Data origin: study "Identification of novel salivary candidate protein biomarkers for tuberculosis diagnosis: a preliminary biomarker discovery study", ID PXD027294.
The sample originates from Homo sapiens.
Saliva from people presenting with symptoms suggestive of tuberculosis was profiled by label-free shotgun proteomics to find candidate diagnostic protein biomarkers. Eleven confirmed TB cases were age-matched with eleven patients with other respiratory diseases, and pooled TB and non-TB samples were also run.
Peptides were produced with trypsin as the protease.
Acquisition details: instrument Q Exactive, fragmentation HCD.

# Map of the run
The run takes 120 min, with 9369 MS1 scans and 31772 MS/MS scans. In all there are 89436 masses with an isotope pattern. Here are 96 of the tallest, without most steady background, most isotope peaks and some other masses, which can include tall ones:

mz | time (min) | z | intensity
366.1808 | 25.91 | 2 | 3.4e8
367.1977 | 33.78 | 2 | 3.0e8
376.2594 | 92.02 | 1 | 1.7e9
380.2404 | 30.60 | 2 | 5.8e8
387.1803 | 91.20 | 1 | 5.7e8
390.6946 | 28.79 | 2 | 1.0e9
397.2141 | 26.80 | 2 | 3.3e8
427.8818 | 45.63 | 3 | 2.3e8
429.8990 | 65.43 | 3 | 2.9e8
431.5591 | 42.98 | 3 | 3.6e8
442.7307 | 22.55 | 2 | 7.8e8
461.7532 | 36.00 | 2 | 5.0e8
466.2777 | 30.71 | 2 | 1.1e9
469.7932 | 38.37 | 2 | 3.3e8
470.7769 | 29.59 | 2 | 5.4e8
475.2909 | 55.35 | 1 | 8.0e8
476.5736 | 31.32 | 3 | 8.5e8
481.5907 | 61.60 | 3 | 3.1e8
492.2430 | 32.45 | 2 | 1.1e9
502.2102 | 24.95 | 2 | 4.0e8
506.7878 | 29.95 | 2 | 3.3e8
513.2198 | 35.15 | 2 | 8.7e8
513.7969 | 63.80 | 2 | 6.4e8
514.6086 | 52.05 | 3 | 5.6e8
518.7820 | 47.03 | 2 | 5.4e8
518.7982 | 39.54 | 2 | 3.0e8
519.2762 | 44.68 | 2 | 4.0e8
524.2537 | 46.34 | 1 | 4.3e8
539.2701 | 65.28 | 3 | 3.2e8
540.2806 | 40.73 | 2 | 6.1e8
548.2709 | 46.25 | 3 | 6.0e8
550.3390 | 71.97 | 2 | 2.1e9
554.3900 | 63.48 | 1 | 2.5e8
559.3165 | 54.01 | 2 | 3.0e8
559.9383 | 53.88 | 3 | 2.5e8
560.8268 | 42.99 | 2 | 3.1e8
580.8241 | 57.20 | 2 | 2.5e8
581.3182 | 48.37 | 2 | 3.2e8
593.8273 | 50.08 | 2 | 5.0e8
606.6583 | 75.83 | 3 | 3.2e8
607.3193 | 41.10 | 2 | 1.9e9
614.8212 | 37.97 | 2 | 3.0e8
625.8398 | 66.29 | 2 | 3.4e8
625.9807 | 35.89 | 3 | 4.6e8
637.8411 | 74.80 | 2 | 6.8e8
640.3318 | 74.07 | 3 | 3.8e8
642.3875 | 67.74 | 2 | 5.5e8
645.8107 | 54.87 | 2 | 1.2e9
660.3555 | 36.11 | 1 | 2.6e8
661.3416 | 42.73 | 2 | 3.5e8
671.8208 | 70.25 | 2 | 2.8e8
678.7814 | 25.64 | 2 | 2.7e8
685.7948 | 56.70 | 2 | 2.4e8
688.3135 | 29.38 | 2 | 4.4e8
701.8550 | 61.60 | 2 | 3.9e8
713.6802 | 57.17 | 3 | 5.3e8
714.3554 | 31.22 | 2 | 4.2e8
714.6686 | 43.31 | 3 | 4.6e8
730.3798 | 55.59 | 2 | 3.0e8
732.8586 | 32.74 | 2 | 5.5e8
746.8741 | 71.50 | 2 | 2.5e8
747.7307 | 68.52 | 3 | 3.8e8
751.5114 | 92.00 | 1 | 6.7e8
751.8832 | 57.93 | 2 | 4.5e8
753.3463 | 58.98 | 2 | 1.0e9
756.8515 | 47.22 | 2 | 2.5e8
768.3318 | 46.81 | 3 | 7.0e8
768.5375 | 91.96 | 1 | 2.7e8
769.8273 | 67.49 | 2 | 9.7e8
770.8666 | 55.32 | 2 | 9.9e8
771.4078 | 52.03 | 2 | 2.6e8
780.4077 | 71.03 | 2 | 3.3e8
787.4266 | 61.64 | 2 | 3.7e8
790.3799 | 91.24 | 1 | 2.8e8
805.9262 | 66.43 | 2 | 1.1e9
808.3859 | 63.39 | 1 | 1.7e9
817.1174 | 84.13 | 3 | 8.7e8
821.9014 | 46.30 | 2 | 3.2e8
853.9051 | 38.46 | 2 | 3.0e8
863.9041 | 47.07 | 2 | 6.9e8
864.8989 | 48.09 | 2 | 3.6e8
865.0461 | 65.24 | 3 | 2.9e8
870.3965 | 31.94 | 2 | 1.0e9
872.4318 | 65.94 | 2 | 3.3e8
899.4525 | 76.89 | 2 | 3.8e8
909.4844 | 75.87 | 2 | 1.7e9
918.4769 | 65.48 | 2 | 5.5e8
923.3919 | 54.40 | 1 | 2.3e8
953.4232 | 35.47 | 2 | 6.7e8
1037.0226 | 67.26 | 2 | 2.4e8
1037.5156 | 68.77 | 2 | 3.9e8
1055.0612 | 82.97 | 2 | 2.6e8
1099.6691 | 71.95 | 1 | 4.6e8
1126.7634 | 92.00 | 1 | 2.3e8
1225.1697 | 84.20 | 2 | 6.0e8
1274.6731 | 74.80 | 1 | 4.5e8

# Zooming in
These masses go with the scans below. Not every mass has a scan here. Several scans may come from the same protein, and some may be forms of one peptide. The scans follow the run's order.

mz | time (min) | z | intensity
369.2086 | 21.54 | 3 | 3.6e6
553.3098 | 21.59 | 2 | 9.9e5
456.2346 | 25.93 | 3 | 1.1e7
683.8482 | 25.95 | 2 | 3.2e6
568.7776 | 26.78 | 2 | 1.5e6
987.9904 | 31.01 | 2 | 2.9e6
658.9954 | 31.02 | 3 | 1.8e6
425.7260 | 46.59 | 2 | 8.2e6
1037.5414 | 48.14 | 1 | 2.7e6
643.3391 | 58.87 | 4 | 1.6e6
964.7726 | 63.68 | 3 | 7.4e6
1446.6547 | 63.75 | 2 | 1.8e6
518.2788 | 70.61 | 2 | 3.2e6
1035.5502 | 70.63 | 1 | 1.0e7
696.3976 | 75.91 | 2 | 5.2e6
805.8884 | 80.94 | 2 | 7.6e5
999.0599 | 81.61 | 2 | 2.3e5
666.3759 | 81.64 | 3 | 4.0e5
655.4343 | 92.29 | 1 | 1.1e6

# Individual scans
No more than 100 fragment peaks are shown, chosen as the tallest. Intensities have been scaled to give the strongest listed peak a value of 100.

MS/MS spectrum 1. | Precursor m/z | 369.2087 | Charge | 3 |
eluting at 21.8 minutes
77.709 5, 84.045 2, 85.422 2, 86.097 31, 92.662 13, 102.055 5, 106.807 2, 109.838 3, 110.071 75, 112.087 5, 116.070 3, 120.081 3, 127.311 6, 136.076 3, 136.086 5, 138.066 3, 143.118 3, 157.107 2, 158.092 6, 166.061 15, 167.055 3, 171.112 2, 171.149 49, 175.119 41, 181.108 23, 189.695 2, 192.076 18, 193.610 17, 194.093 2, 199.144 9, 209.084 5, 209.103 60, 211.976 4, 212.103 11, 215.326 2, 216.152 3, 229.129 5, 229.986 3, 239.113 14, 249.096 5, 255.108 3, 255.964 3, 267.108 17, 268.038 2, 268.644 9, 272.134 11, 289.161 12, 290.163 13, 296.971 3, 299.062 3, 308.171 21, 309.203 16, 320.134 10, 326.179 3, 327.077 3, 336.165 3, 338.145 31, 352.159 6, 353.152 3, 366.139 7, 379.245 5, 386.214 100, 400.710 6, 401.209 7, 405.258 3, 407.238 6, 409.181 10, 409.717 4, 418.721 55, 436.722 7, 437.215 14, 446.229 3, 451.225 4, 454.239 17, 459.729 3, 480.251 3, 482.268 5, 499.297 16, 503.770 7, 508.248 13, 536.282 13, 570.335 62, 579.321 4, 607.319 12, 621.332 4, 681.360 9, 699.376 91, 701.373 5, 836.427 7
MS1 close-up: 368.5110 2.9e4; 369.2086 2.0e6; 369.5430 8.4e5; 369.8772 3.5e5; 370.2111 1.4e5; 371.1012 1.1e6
Fragment matches: 84.045 -> Imm-E-H2O, 86.097 -> Imm-L/I, 102.055 -> Imm-E, 110.071 -> Imm-H, 112.087 -> Imm-R-NH3, 143.118 -> internal VA-CO, 157.107 -> y1-H2O, 158.092 -> y1-NH3, 171.112 -> internal VA, 171.149 -> a2, 175.119 -> y1, 181.108 -> internal AH-CO, 193.610 -> y3++, 199.144 -> b2, 209.103 -> internal AH, 212.103 -> internal PN, 239.113 -> internal HE-CO, 249.096 -> internal HE-H2O, 267.108 -> internal HE, 268.644 -> b5++, 272.134 -> y2-NH3, 289.161 -> y2, 308.171 -> internal VAH, 320.134 -> internal AHE-H2O, 338.145 -> internal AHE, 379.245 -> a4, 386.214 -> y3, 407.238 -> b4, 409.181 -> internal AHEA, 409.717 -> y7-H2O++, 418.721 -> y7++, 437.215 -> internal VAHE, 454.239 -> y8++, 482.268 -> y4-NH3, 499.297 -> y4, 503.770 -> y9++, 536.282 -> b5, 570.335 -> y5, 579.321 -> a6, 607.319 -> b6, 681.360 -> y6-H2O, 699.376 -> y6, 836.427 -> y7
Potential peptides: {"VVAHEALPNR": "high, 99%"}

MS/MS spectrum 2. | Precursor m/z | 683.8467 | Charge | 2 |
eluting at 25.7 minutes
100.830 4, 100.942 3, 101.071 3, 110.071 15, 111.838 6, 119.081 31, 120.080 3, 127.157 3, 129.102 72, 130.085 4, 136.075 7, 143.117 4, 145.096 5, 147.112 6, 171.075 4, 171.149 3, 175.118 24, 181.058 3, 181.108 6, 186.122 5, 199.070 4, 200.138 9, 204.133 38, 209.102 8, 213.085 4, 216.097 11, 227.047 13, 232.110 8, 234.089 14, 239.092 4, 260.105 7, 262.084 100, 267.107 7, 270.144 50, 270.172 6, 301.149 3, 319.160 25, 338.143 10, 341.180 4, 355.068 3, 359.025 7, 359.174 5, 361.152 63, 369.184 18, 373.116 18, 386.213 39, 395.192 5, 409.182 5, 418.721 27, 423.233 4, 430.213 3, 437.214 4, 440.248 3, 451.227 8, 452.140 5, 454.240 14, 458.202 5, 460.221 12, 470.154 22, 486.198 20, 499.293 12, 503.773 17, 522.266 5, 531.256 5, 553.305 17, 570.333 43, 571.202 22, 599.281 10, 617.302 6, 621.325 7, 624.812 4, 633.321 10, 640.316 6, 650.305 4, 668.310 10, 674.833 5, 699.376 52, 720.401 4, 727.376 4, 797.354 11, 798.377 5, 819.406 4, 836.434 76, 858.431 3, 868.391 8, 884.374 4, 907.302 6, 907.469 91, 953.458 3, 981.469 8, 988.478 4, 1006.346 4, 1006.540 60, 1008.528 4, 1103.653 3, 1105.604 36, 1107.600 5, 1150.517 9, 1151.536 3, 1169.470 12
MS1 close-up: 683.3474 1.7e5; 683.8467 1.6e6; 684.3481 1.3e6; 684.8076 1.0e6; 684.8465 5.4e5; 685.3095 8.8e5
Against scan 1, this peptide measures about 261.07 Da heavier. The peaks in common include scan 1's y3, y4, y5, y6, y7, y7++, y8++ and y9++. Moved by the same mass: scan 1's b2 to 460.221 (b4 here), b4 to 668.310 (b6 here), b5 to 797.354 (b7 here), b6 to 868.391 (b8 here).
Fragment matches: 110.071 -> Imm-H, 175.118 -> y1, 181.108 -> internal AH-CO, 209.102 -> internal AH, 232.110 -> internal C(+57.02)V-CO, 234.089 -> a2, 260.105 -> internal C(+57.02)V, 262.084 -> b2, 267.107 -> internal HE, 338.143 -> internal AHE, 359.174 -> internal C(+57.02)VV, 361.152 -> b3, 369.184 -> y3-NH3, 386.213 -> y3, 409.182 -> internal AHEA, 418.721 -> y7++, 430.213 -> internal C(+57.02)VVA, 437.214 -> internal VAHE, 451.227 -> internal HEAL, 454.240 -> y8++, 460.221 -> b4, 499.293 -> y4, 503.773 -> y9++, 531.256 -> b5, 553.305 -> y10++, 570.333 -> y5, 624.812 -> y11-NH3++, 633.321 -> y11++, 640.316 -> a6, 650.305 -> b6-H2O, 668.310 -> b6, 674.833 -> precursor-H2O++, 699.376 -> y6, 797.354 -> b7, 819.406 -> y7-NH3, 836.434 -> y7, 868.391 -> b8, 907.469 -> y8, 981.469 -> b9, 1006.540 -> y9, 1105.604 -> y10
Potential peptides: {"TC(+57.02)VVAHEALPNR": "high, 99%"}

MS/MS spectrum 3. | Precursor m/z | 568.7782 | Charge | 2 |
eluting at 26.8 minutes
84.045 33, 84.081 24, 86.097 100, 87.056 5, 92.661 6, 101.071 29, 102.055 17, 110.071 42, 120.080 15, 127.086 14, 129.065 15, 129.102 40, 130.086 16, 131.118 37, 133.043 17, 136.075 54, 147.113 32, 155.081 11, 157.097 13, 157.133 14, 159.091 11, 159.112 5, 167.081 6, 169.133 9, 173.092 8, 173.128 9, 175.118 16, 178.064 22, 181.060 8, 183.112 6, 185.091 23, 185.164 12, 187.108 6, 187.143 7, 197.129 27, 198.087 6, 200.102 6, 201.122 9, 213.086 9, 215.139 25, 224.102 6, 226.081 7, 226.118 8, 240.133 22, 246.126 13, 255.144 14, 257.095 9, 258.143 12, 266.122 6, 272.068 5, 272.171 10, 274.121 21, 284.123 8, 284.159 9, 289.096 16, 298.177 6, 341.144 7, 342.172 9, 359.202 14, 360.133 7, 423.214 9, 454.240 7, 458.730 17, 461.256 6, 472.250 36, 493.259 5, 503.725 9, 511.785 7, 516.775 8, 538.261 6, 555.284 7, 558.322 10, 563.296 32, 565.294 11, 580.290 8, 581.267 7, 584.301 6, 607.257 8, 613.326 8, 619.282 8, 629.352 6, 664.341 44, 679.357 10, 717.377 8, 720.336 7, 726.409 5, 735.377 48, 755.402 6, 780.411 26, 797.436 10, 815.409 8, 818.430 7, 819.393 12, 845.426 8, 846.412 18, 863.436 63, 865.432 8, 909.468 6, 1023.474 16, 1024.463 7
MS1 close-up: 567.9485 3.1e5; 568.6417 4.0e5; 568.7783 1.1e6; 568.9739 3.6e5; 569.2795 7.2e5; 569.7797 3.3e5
Fragment matches: 84.045 -> Imm-Q-NH3, 86.097 -> Imm-L/I, 101.071 -> Imm-Q, 120.080 -> Imm-F, 133.043 -> Imm-C(cam), 175.118 -> y1, 246.126 -> a2, 255.144 -> y2-NH3, 272.171 -> y2, 274.121 -> b2, 342.172 -> y3-NH3, 359.202 -> y3, 360.133 -> internal C(+57.02)QA, 423.214 -> y8-H2O++, 503.725 -> y9-NH3++, 563.296 -> y5, 664.341 -> y6, 735.377 -> y7, 845.426 -> y8-H2O, 846.412 -> y8-NH3, 863.436 -> y8, 1023.474 -> y9
Potential peptides: {"IC(+57.02)QATGFSPR": "high, 99%"}

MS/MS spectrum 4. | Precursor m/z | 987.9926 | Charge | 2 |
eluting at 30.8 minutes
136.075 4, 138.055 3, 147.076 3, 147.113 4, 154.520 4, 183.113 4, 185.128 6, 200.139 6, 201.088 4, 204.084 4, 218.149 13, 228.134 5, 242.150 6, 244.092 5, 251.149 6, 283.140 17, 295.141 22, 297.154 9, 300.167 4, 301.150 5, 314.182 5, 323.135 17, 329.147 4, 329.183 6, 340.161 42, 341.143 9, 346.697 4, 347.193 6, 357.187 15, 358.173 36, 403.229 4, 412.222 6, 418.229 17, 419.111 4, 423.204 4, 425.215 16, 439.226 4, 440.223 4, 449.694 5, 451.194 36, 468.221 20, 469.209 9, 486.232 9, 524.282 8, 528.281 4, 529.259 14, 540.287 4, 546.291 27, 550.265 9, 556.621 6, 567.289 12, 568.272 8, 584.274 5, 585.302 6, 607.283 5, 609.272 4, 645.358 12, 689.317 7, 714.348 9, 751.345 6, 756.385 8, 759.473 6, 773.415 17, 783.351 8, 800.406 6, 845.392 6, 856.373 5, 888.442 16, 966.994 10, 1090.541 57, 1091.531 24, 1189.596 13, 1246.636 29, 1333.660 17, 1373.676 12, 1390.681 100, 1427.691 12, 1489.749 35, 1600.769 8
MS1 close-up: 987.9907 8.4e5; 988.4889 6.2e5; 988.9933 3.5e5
Fragment matches: 147.113 -> y1, 200.139 -> y2-H2O, 201.088 -> internal AE, 218.149 -> y2, 228.134 -> internal QV, 244.092 -> internal DQ, 300.167 -> internal K(+43.01)Q, 301.150 -> internal VGSG, 329.147 -> internal QAE, 329.183 -> y3-H2O, 340.161 -> b3-H2O, 341.143 -> b3-NH3, 347.193 -> y3, 357.187 -> internal GK(+43.01)Q, 358.173 -> b3, 418.229 -> y4, 468.221 -> b4-H2O, 469.209 -> b4-NH3, 486.232 -> b4, 528.281 -> y5-H2O, 529.259 -> y5-NH3, 546.291 -> y5, 567.289 -> b5-H2O, 568.272 -> b5-NH3, 585.302 -> b5, 645.358 -> y6, 756.385 -> y7-NH3, 773.415 -> y7, 800.406 -> y16-H2O++, 888.442 -> y8, 1090.541 -> y10, 1189.596 -> y11, 1246.636 -> y12, 1333.660 -> y13, 1390.681 -> y14, 1489.749 -> y15, 1600.769 -> y16-NH3
Potential peptides: {"EGK(+43.01)QVGSGVTTDQVQAEAK": "fairly high, 90%"}

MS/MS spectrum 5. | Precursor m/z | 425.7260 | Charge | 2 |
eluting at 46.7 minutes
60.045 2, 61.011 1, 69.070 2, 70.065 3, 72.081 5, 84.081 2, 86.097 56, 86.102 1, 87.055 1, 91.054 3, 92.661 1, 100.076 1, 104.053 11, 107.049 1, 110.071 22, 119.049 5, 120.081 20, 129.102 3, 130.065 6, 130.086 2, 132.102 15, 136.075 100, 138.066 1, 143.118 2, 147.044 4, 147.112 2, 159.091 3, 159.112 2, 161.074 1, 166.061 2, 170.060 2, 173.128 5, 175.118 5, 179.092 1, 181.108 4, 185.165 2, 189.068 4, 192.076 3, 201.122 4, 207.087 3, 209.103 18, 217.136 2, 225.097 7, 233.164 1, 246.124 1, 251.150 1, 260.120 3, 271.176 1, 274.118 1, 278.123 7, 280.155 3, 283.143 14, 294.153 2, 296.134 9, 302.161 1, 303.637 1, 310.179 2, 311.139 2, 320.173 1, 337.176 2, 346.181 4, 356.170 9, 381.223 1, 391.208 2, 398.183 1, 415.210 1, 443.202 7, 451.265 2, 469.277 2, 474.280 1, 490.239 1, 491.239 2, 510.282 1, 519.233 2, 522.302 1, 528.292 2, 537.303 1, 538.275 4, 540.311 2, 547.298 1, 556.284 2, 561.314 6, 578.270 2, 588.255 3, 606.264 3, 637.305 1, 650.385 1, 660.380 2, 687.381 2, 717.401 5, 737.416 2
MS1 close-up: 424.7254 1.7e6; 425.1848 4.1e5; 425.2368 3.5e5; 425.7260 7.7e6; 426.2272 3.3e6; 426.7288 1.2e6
Fragment matches: 60.045 -> Imm-S, 86.097 -> Imm-L/I, 110.071 -> Imm-H, 120.081 -> Imm-F, 132.102 -> y1, 136.075 -> Imm-Y, 173.128 -> internal SI-CO, 181.108 -> internal AH-CO, 201.122 -> internal SI, 207.087 -> internal HS-H2O, 209.103 -> internal AH, 225.097 -> internal HS, 260.120 -> b4++, 278.123 -> internal AHS-H2O, 283.143 -> a2, 296.134 -> internal AHS, 303.637 -> b5++, 311.139 -> b2, 356.170 -> internal FAH, 443.202 -> internal FAHS, 451.265 -> y4-H2O, 469.277 -> y4, 491.239 -> a4, 519.233 -> b4, 522.302 -> y5-H2O, 540.311 -> y5, 578.270 -> a5, 588.255 -> b5-H2O, 606.264 -> b5, 687.381 -> y6
Potential peptides: {"YFAHSIL": "medium, 80%"}

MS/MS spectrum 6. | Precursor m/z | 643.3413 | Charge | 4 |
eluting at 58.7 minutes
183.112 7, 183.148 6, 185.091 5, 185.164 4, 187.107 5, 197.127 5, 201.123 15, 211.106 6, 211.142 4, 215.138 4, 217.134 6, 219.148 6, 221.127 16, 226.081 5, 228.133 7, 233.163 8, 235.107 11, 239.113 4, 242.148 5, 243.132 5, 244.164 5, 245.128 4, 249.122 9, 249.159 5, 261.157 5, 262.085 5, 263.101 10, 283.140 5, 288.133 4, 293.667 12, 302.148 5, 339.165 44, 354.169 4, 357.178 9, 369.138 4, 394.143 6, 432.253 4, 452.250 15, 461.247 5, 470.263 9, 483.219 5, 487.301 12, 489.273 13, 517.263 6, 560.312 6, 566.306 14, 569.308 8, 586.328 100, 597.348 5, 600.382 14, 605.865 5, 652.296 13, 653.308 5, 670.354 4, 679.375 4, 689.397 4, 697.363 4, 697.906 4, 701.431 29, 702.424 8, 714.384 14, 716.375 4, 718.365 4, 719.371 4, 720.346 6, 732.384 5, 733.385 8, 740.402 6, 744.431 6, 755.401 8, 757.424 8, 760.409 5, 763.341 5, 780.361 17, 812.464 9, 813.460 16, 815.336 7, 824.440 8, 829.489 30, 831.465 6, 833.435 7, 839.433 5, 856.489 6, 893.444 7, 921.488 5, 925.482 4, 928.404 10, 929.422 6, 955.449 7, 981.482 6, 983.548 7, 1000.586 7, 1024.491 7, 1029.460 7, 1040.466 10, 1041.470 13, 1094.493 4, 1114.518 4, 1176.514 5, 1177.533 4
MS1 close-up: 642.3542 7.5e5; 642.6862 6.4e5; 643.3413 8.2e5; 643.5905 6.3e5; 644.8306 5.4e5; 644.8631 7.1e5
Fragment matches: 221.127 -> a2, 244.164 -> y2, 249.122 -> b2, 470.263 -> y4-NH3, 487.301 -> y4, 597.348 -> y10-NH3++, 600.382 -> y5, 605.865 -> y10++, 689.397 -> y12-NH3++, 697.906 -> y12++, 701.431 -> y6, 812.464 -> y7-NH3, 829.489 -> y7, 983.548 -> y8-NH3, 1000.586 -> y8, 1176.514 -> b10
Potential peptides: {"FTC(+57.02)TVTHTDLPSPLK(+43.01)QTISRPK": "low, 40%"}

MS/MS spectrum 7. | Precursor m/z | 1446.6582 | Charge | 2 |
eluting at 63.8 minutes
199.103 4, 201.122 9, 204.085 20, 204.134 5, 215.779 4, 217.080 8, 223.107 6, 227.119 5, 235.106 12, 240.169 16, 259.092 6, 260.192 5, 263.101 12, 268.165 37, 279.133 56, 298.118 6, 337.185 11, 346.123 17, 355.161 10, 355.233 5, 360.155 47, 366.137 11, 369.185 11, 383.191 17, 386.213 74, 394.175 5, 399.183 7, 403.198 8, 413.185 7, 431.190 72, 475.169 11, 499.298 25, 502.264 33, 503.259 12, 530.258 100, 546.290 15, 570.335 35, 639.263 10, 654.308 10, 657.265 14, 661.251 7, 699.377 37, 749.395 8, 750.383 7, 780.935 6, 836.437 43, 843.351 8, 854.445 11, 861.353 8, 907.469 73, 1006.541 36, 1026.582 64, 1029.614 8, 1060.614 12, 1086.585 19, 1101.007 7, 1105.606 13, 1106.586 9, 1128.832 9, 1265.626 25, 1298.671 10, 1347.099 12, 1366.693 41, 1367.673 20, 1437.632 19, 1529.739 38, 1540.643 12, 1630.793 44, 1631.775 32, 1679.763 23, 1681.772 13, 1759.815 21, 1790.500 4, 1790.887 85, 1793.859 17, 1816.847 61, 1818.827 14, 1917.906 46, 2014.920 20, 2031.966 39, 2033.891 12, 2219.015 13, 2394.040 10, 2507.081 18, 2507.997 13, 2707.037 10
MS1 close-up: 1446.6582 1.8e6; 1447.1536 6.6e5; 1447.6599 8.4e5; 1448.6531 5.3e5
Compared with scan 2, this peptide measures about 1525.62 Da heavier. Shared peaks include that scan's y3, y4, y5, y6, y7, y8, y9 and y10. Shifted by that mass: that scan's b8 to 2394.040 (b21 here), b9 to 2507.081 (b22 here).
Fragment matches: 201.122 -> b2, 217.080 -> internal SE, 259.092 -> internal EE, 346.123 -> internal SEE, 369.185 -> y3-NH3, 386.213 -> y3, 399.183 -> b4-H2O, 475.169 -> internal SEEE, 499.298 -> y4, 570.335 -> y5, 657.265 -> b6-H2O, 699.377 -> y6, 836.437 -> y7, 843.351 -> b7-H2O, 861.353 -> b7, 907.469 -> y8, 1006.541 -> y9, 1101.007 -> y19-NH3++, 1105.606 -> y10, 1265.626 -> y11, 1366.693 -> y12, 1437.632 -> precursor-H2O++, 1529.739 -> y13, 1630.793 -> y14, 1759.815 -> y15, 1816.847 -> y16, 1917.906 -> y17, 2014.920 -> y18-NH3, 2031.966 -> y18, 2394.040 -> b21, 2507.081 -> b22
Potential peptides: {"TVSEEEWNTGETYTC(+57.02)VVAHEALPNR": "high, 99%"}

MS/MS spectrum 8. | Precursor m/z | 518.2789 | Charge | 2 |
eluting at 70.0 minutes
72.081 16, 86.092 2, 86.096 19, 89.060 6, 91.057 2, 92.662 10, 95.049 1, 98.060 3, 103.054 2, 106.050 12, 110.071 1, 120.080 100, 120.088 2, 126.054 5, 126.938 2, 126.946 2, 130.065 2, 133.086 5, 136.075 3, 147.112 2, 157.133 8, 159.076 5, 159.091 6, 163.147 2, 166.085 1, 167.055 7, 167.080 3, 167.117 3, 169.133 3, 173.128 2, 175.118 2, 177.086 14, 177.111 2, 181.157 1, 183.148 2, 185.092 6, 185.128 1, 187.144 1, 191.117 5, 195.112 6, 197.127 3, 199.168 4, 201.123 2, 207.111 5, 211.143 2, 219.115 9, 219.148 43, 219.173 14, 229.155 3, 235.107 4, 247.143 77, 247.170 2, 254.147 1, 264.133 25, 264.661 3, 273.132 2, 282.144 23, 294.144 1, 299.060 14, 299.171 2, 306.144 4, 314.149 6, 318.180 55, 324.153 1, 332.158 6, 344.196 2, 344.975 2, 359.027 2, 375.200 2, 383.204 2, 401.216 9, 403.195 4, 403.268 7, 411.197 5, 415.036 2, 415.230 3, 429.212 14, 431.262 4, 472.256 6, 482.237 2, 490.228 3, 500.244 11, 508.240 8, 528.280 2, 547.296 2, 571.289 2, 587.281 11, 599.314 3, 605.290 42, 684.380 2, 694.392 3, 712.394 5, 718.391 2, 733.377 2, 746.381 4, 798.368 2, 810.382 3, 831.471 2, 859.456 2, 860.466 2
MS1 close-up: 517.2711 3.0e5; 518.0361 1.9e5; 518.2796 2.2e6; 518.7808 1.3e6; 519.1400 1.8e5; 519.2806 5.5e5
Fragment matches: 72.081 -> Imm-V, 86.096 -> Imm-L/I, 106.050 -> y1, 120.080 -> Imm-F, 157.133 -> internal AI-CO, 159.076 -> y2-H2O, 167.080 -> internal PS-H2O, 167.117 -> internal PP-CO, 177.086 -> y2, 183.148 -> internal IP-CO, 185.092 -> internal PS, 185.128 -> internal AI, 195.112 -> internal PP, 207.111 -> internal SF-CO, 211.143 -> internal IP, 219.148 -> a2, 235.107 -> internal SF, 247.143 -> b2, 264.133 -> internal PPS-H2O, 282.144 -> internal PPS, 306.144 -> y3-H2O, 314.149 -> internal PSF-H2O, 318.180 -> b3, 324.153 -> y3, 332.158 -> internal PSF, 403.195 -> internal PSFA, 403.268 -> a4, 429.212 -> internal PPSF, 431.262 -> b4, 490.228 -> y5-H2O, 508.240 -> y5, 587.281 -> y6-H2O, 605.290 -> y6, 694.392 -> b7-H2O, 712.394 -> b7, 718.391 -> y7, 831.471 -> a8, 859.456 -> b8
Potential peptides: {"VFAIPPSFAS": "high, 99%"}

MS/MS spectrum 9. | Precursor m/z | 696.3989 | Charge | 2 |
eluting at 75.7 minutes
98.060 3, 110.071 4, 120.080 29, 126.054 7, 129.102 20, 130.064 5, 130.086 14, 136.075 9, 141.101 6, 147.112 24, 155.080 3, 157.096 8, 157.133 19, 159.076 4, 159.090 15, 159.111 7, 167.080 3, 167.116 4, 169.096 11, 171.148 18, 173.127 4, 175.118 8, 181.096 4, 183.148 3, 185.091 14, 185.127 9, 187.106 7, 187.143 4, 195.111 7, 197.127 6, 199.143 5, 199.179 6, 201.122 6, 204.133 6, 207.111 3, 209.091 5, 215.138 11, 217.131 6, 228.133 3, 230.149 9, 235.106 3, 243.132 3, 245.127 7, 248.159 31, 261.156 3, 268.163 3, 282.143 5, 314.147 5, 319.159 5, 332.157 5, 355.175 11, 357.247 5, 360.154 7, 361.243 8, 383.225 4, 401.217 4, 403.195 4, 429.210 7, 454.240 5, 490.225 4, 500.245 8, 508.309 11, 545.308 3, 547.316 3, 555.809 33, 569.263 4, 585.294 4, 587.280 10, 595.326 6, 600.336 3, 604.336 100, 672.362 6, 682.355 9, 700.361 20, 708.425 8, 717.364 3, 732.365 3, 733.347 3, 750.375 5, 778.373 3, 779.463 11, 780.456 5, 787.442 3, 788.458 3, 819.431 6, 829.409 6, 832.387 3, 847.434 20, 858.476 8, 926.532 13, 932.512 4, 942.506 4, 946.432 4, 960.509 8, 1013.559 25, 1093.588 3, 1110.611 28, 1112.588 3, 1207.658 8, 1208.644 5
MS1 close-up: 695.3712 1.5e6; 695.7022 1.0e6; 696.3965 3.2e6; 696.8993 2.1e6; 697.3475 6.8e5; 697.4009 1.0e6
Fragment matches: 120.080 -> Imm-F, 129.102 -> y1-H2O, 130.086 -> y1-NH3, 147.112 -> y1, 157.096 -> internal PS-CO, 157.133 -> a2, 159.076 -> internal AS, 167.080 -> internal PS-H2O, 167.116 -> b2-H2O, 173.127 -> internal SI-CO, 185.091 -> internal PS, 185.127 -> b2, 187.143 -> internal LT-CO, 195.111 -> internal PP, 197.127 -> internal LT-H2O, 201.122 -> internal SI, 207.111 -> internal SF-CO, 215.138 -> internal LT, 230.149 -> y2-H2O, 235.106 -> internal SF, 248.159 -> y2, 261.156 -> internal IF, 282.143 -> internal PPS, 314.147 -> internal PSF-H2O, 332.157 -> internal PSF, 361.243 -> y3, 403.195 -> internal PSFA, 429.210 -> internal PPSF, 490.225 -> internal PSFAS, 500.245 -> internal PPSFA, 508.309 -> y4, 555.809 -> y10++, 587.280 -> internal PPSFAS, 604.336 -> y11++, 708.425 -> y6, 779.463 -> y7, 926.532 -> y8, 1013.559 -> y9, 1093.588 -> y10-NH3, 1110.611 -> y10, 1207.658 -> y11
Potential peptides: {"AIPPSFASIFLTK": "high, 99%"}

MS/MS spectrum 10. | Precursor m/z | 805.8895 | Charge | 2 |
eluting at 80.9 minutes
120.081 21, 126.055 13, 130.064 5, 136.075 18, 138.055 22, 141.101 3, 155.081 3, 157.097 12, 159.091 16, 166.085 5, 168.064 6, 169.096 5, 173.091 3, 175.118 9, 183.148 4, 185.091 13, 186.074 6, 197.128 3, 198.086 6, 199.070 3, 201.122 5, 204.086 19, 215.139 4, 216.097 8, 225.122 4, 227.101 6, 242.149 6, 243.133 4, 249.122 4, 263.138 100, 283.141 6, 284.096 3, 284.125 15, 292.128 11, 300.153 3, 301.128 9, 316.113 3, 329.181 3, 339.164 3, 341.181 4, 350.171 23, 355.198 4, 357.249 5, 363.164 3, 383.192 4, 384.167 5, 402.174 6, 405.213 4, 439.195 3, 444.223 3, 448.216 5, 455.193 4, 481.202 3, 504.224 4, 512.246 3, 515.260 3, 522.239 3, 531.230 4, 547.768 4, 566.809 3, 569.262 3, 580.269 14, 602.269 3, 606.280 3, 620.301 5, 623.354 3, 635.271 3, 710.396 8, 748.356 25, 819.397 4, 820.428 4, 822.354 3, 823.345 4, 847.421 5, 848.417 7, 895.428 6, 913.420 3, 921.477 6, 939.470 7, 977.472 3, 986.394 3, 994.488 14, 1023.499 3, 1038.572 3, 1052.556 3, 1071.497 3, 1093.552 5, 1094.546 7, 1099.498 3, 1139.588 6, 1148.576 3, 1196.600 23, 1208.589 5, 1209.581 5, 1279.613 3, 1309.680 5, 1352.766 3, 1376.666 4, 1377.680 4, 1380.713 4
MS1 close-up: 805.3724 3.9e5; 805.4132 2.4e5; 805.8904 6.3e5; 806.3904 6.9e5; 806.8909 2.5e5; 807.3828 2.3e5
Fragment matches: 120.081 -> Imm-F, 159.091 -> Imm-W, 175.118 -> y1, 620.301 -> y4, 748.356 -> y5, 847.421 -> y6, 977.472 -> y7-NH3, 994.488 -> y7, 1093.552 -> y8, 1208.589 -> y9, 1279.613 -> y10, 1376.666 -> y11, 1377.680 -> y11 iso1
Potential peptides: {"FSPADVFVQWMQR": "high, 98%"}

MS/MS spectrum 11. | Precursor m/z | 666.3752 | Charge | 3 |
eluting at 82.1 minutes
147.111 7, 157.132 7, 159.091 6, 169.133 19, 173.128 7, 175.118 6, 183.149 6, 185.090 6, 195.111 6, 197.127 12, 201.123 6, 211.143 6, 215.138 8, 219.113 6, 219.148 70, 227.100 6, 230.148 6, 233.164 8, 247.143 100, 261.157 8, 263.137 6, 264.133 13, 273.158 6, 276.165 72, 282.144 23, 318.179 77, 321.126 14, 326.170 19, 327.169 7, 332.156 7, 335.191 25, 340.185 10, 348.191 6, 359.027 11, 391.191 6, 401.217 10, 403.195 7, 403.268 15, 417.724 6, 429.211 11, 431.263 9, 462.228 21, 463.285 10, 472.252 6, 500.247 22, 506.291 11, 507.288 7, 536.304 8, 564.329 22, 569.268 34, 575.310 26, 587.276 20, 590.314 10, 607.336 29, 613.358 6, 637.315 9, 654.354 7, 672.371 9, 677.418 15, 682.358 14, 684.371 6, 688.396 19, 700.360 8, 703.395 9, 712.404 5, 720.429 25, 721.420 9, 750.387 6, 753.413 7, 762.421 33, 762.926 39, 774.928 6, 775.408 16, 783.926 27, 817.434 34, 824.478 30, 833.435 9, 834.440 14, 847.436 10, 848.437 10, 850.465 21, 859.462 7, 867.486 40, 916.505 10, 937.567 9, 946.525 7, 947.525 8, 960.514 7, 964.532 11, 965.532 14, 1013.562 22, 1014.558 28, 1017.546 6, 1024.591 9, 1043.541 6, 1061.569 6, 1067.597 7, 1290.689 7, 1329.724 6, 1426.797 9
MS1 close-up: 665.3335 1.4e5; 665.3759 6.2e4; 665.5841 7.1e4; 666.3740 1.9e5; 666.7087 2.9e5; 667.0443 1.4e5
Against scan 8, the neutral mass is about 961.56 Da heavier. Recurring here: that scan's b2, b3, b4, b7 and b8. Moved by the same mass: that scan's y1 to 1067.597 (y9 here).
Fragment matches: 147.111 -> y1, 159.091 -> y3-H2O++, 219.148 -> a2, 230.148 -> y2-H2O, 247.143 -> b2, 264.133 -> internal PPS-H2O, 282.144 -> internal PPS, 318.179 -> b3, 332.156 -> internal PSF, 335.191 -> y3, 348.191 -> internal SIF, 403.195 -> internal PSFA, 403.268 -> a4, 429.211 -> internal PPSF, 431.263 -> b4, 500.247 -> internal PPSFA, 506.291 -> y4, 587.276 -> internal PPSFAS, 590.314 -> y5-NH3, 607.336 -> y5, 703.395 -> y6-NH3, 712.404 -> b7, 720.429 -> y6, 774.928 -> y14-H2O++, 775.408 -> y14-NH3++, 783.926 -> y14++, 850.465 -> y7-NH3, 859.462 -> b8, 867.486 -> y7, 1017.546 -> b10, 1067.597 -> y9
Potential peptides: {"VFAIPPSFASIFLTK(+43.01)STK": "fairly high, 90%"}

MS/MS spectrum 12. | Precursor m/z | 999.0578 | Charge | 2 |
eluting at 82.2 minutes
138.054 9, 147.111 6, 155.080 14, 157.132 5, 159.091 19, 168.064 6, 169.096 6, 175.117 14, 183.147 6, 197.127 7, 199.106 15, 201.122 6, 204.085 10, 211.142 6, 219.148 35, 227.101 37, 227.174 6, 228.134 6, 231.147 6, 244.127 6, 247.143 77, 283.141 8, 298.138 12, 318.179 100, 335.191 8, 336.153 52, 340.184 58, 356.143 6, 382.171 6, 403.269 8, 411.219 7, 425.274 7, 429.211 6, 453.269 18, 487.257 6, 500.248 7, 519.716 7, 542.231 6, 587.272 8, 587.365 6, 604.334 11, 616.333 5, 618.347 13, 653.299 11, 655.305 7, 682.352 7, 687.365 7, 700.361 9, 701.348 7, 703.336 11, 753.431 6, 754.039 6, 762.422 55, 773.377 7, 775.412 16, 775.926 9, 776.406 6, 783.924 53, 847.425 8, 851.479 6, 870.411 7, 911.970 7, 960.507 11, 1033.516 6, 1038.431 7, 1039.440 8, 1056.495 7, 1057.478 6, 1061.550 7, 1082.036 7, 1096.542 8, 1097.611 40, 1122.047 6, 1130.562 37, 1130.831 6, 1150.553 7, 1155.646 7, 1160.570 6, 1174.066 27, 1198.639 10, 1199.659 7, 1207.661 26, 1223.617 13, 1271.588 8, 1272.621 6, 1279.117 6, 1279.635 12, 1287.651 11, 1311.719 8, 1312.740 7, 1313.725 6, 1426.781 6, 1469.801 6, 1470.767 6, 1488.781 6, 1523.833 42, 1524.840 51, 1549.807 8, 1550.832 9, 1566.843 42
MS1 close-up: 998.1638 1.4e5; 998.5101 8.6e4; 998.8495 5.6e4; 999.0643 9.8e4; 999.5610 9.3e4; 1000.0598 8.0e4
Same neutral mass and time as scan 11, whose b2, b3, y3 and y14++ recur. So it is probably the same peptide, though this scan can't settle it alone.
Fragment matches: -
Potential peptides: unknown

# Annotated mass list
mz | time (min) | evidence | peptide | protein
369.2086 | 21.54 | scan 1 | VVAHEALPNR | IGHM (or a close relative)
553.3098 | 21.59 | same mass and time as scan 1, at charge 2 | VVAHEALPNR | IGHM (or a close relative)
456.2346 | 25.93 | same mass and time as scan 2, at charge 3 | TC(+57.02)VVAHEALPNR | IGHM (or a close relative)
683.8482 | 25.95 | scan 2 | TC(+57.02)VVAHEALPNR | IGHM (or a close relative)
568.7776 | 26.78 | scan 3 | IC(+57.02)QATGFSPR | IGHM (or a close relative)
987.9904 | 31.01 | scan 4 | EGK(+43.01)QVGSGVTTDQVQAEAK | IGHM (or a close relative)
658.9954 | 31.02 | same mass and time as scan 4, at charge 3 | EGK(+43.01)QVGSGVTTDQVQAEAK | IGHM (or a close relative)
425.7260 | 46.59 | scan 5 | YFAHSIL (uncertain) | IGHM (or a close relative), if the peptide is right
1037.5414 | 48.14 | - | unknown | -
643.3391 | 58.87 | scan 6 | FTC(+57.02)TVTHTDLPSPLK(+43.01)QTISRPK (only a guess) | IGHM (or a close relative), if the peptide is right
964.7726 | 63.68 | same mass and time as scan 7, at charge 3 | TVSEEEWNTGETYTC(+57.02)VVAHEALPNR | IGHM
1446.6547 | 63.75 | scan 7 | TVSEEEWNTGETYTC(+57.02)VVAHEALPNR | IGHM
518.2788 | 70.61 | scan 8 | VFAIPPSFAS | IGHM (or a close relative)
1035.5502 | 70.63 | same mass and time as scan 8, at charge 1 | VFAIPPSFAS | IGHM (or a close relative)
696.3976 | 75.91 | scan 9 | AIPPSFASIFLTK | IGHM (or a close relative)
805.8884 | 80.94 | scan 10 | FSPADVFVQWMQR | IGHM (or a close relative)
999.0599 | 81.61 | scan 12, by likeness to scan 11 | VFAIPPSFASIFLTK(+43.01)STK | IGHM (or a close relative)
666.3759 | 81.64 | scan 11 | VFAIPPSFASIFLTK(+43.01)STK | IGHM (or a close relative)
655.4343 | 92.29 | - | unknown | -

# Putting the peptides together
- Scans 1, 2, 3, 4, 7, 8, 9, 10 and 11: 9 peptides of Immunoglobulin heavy constant mu (IGHM, P01871). These scans cover residues 133-142, 151-169, 224-241, 356-368 and 399-423 of its 474 residues. 8 of the peptides could also come from a close relative. Scans 5 and 6 may belong here too.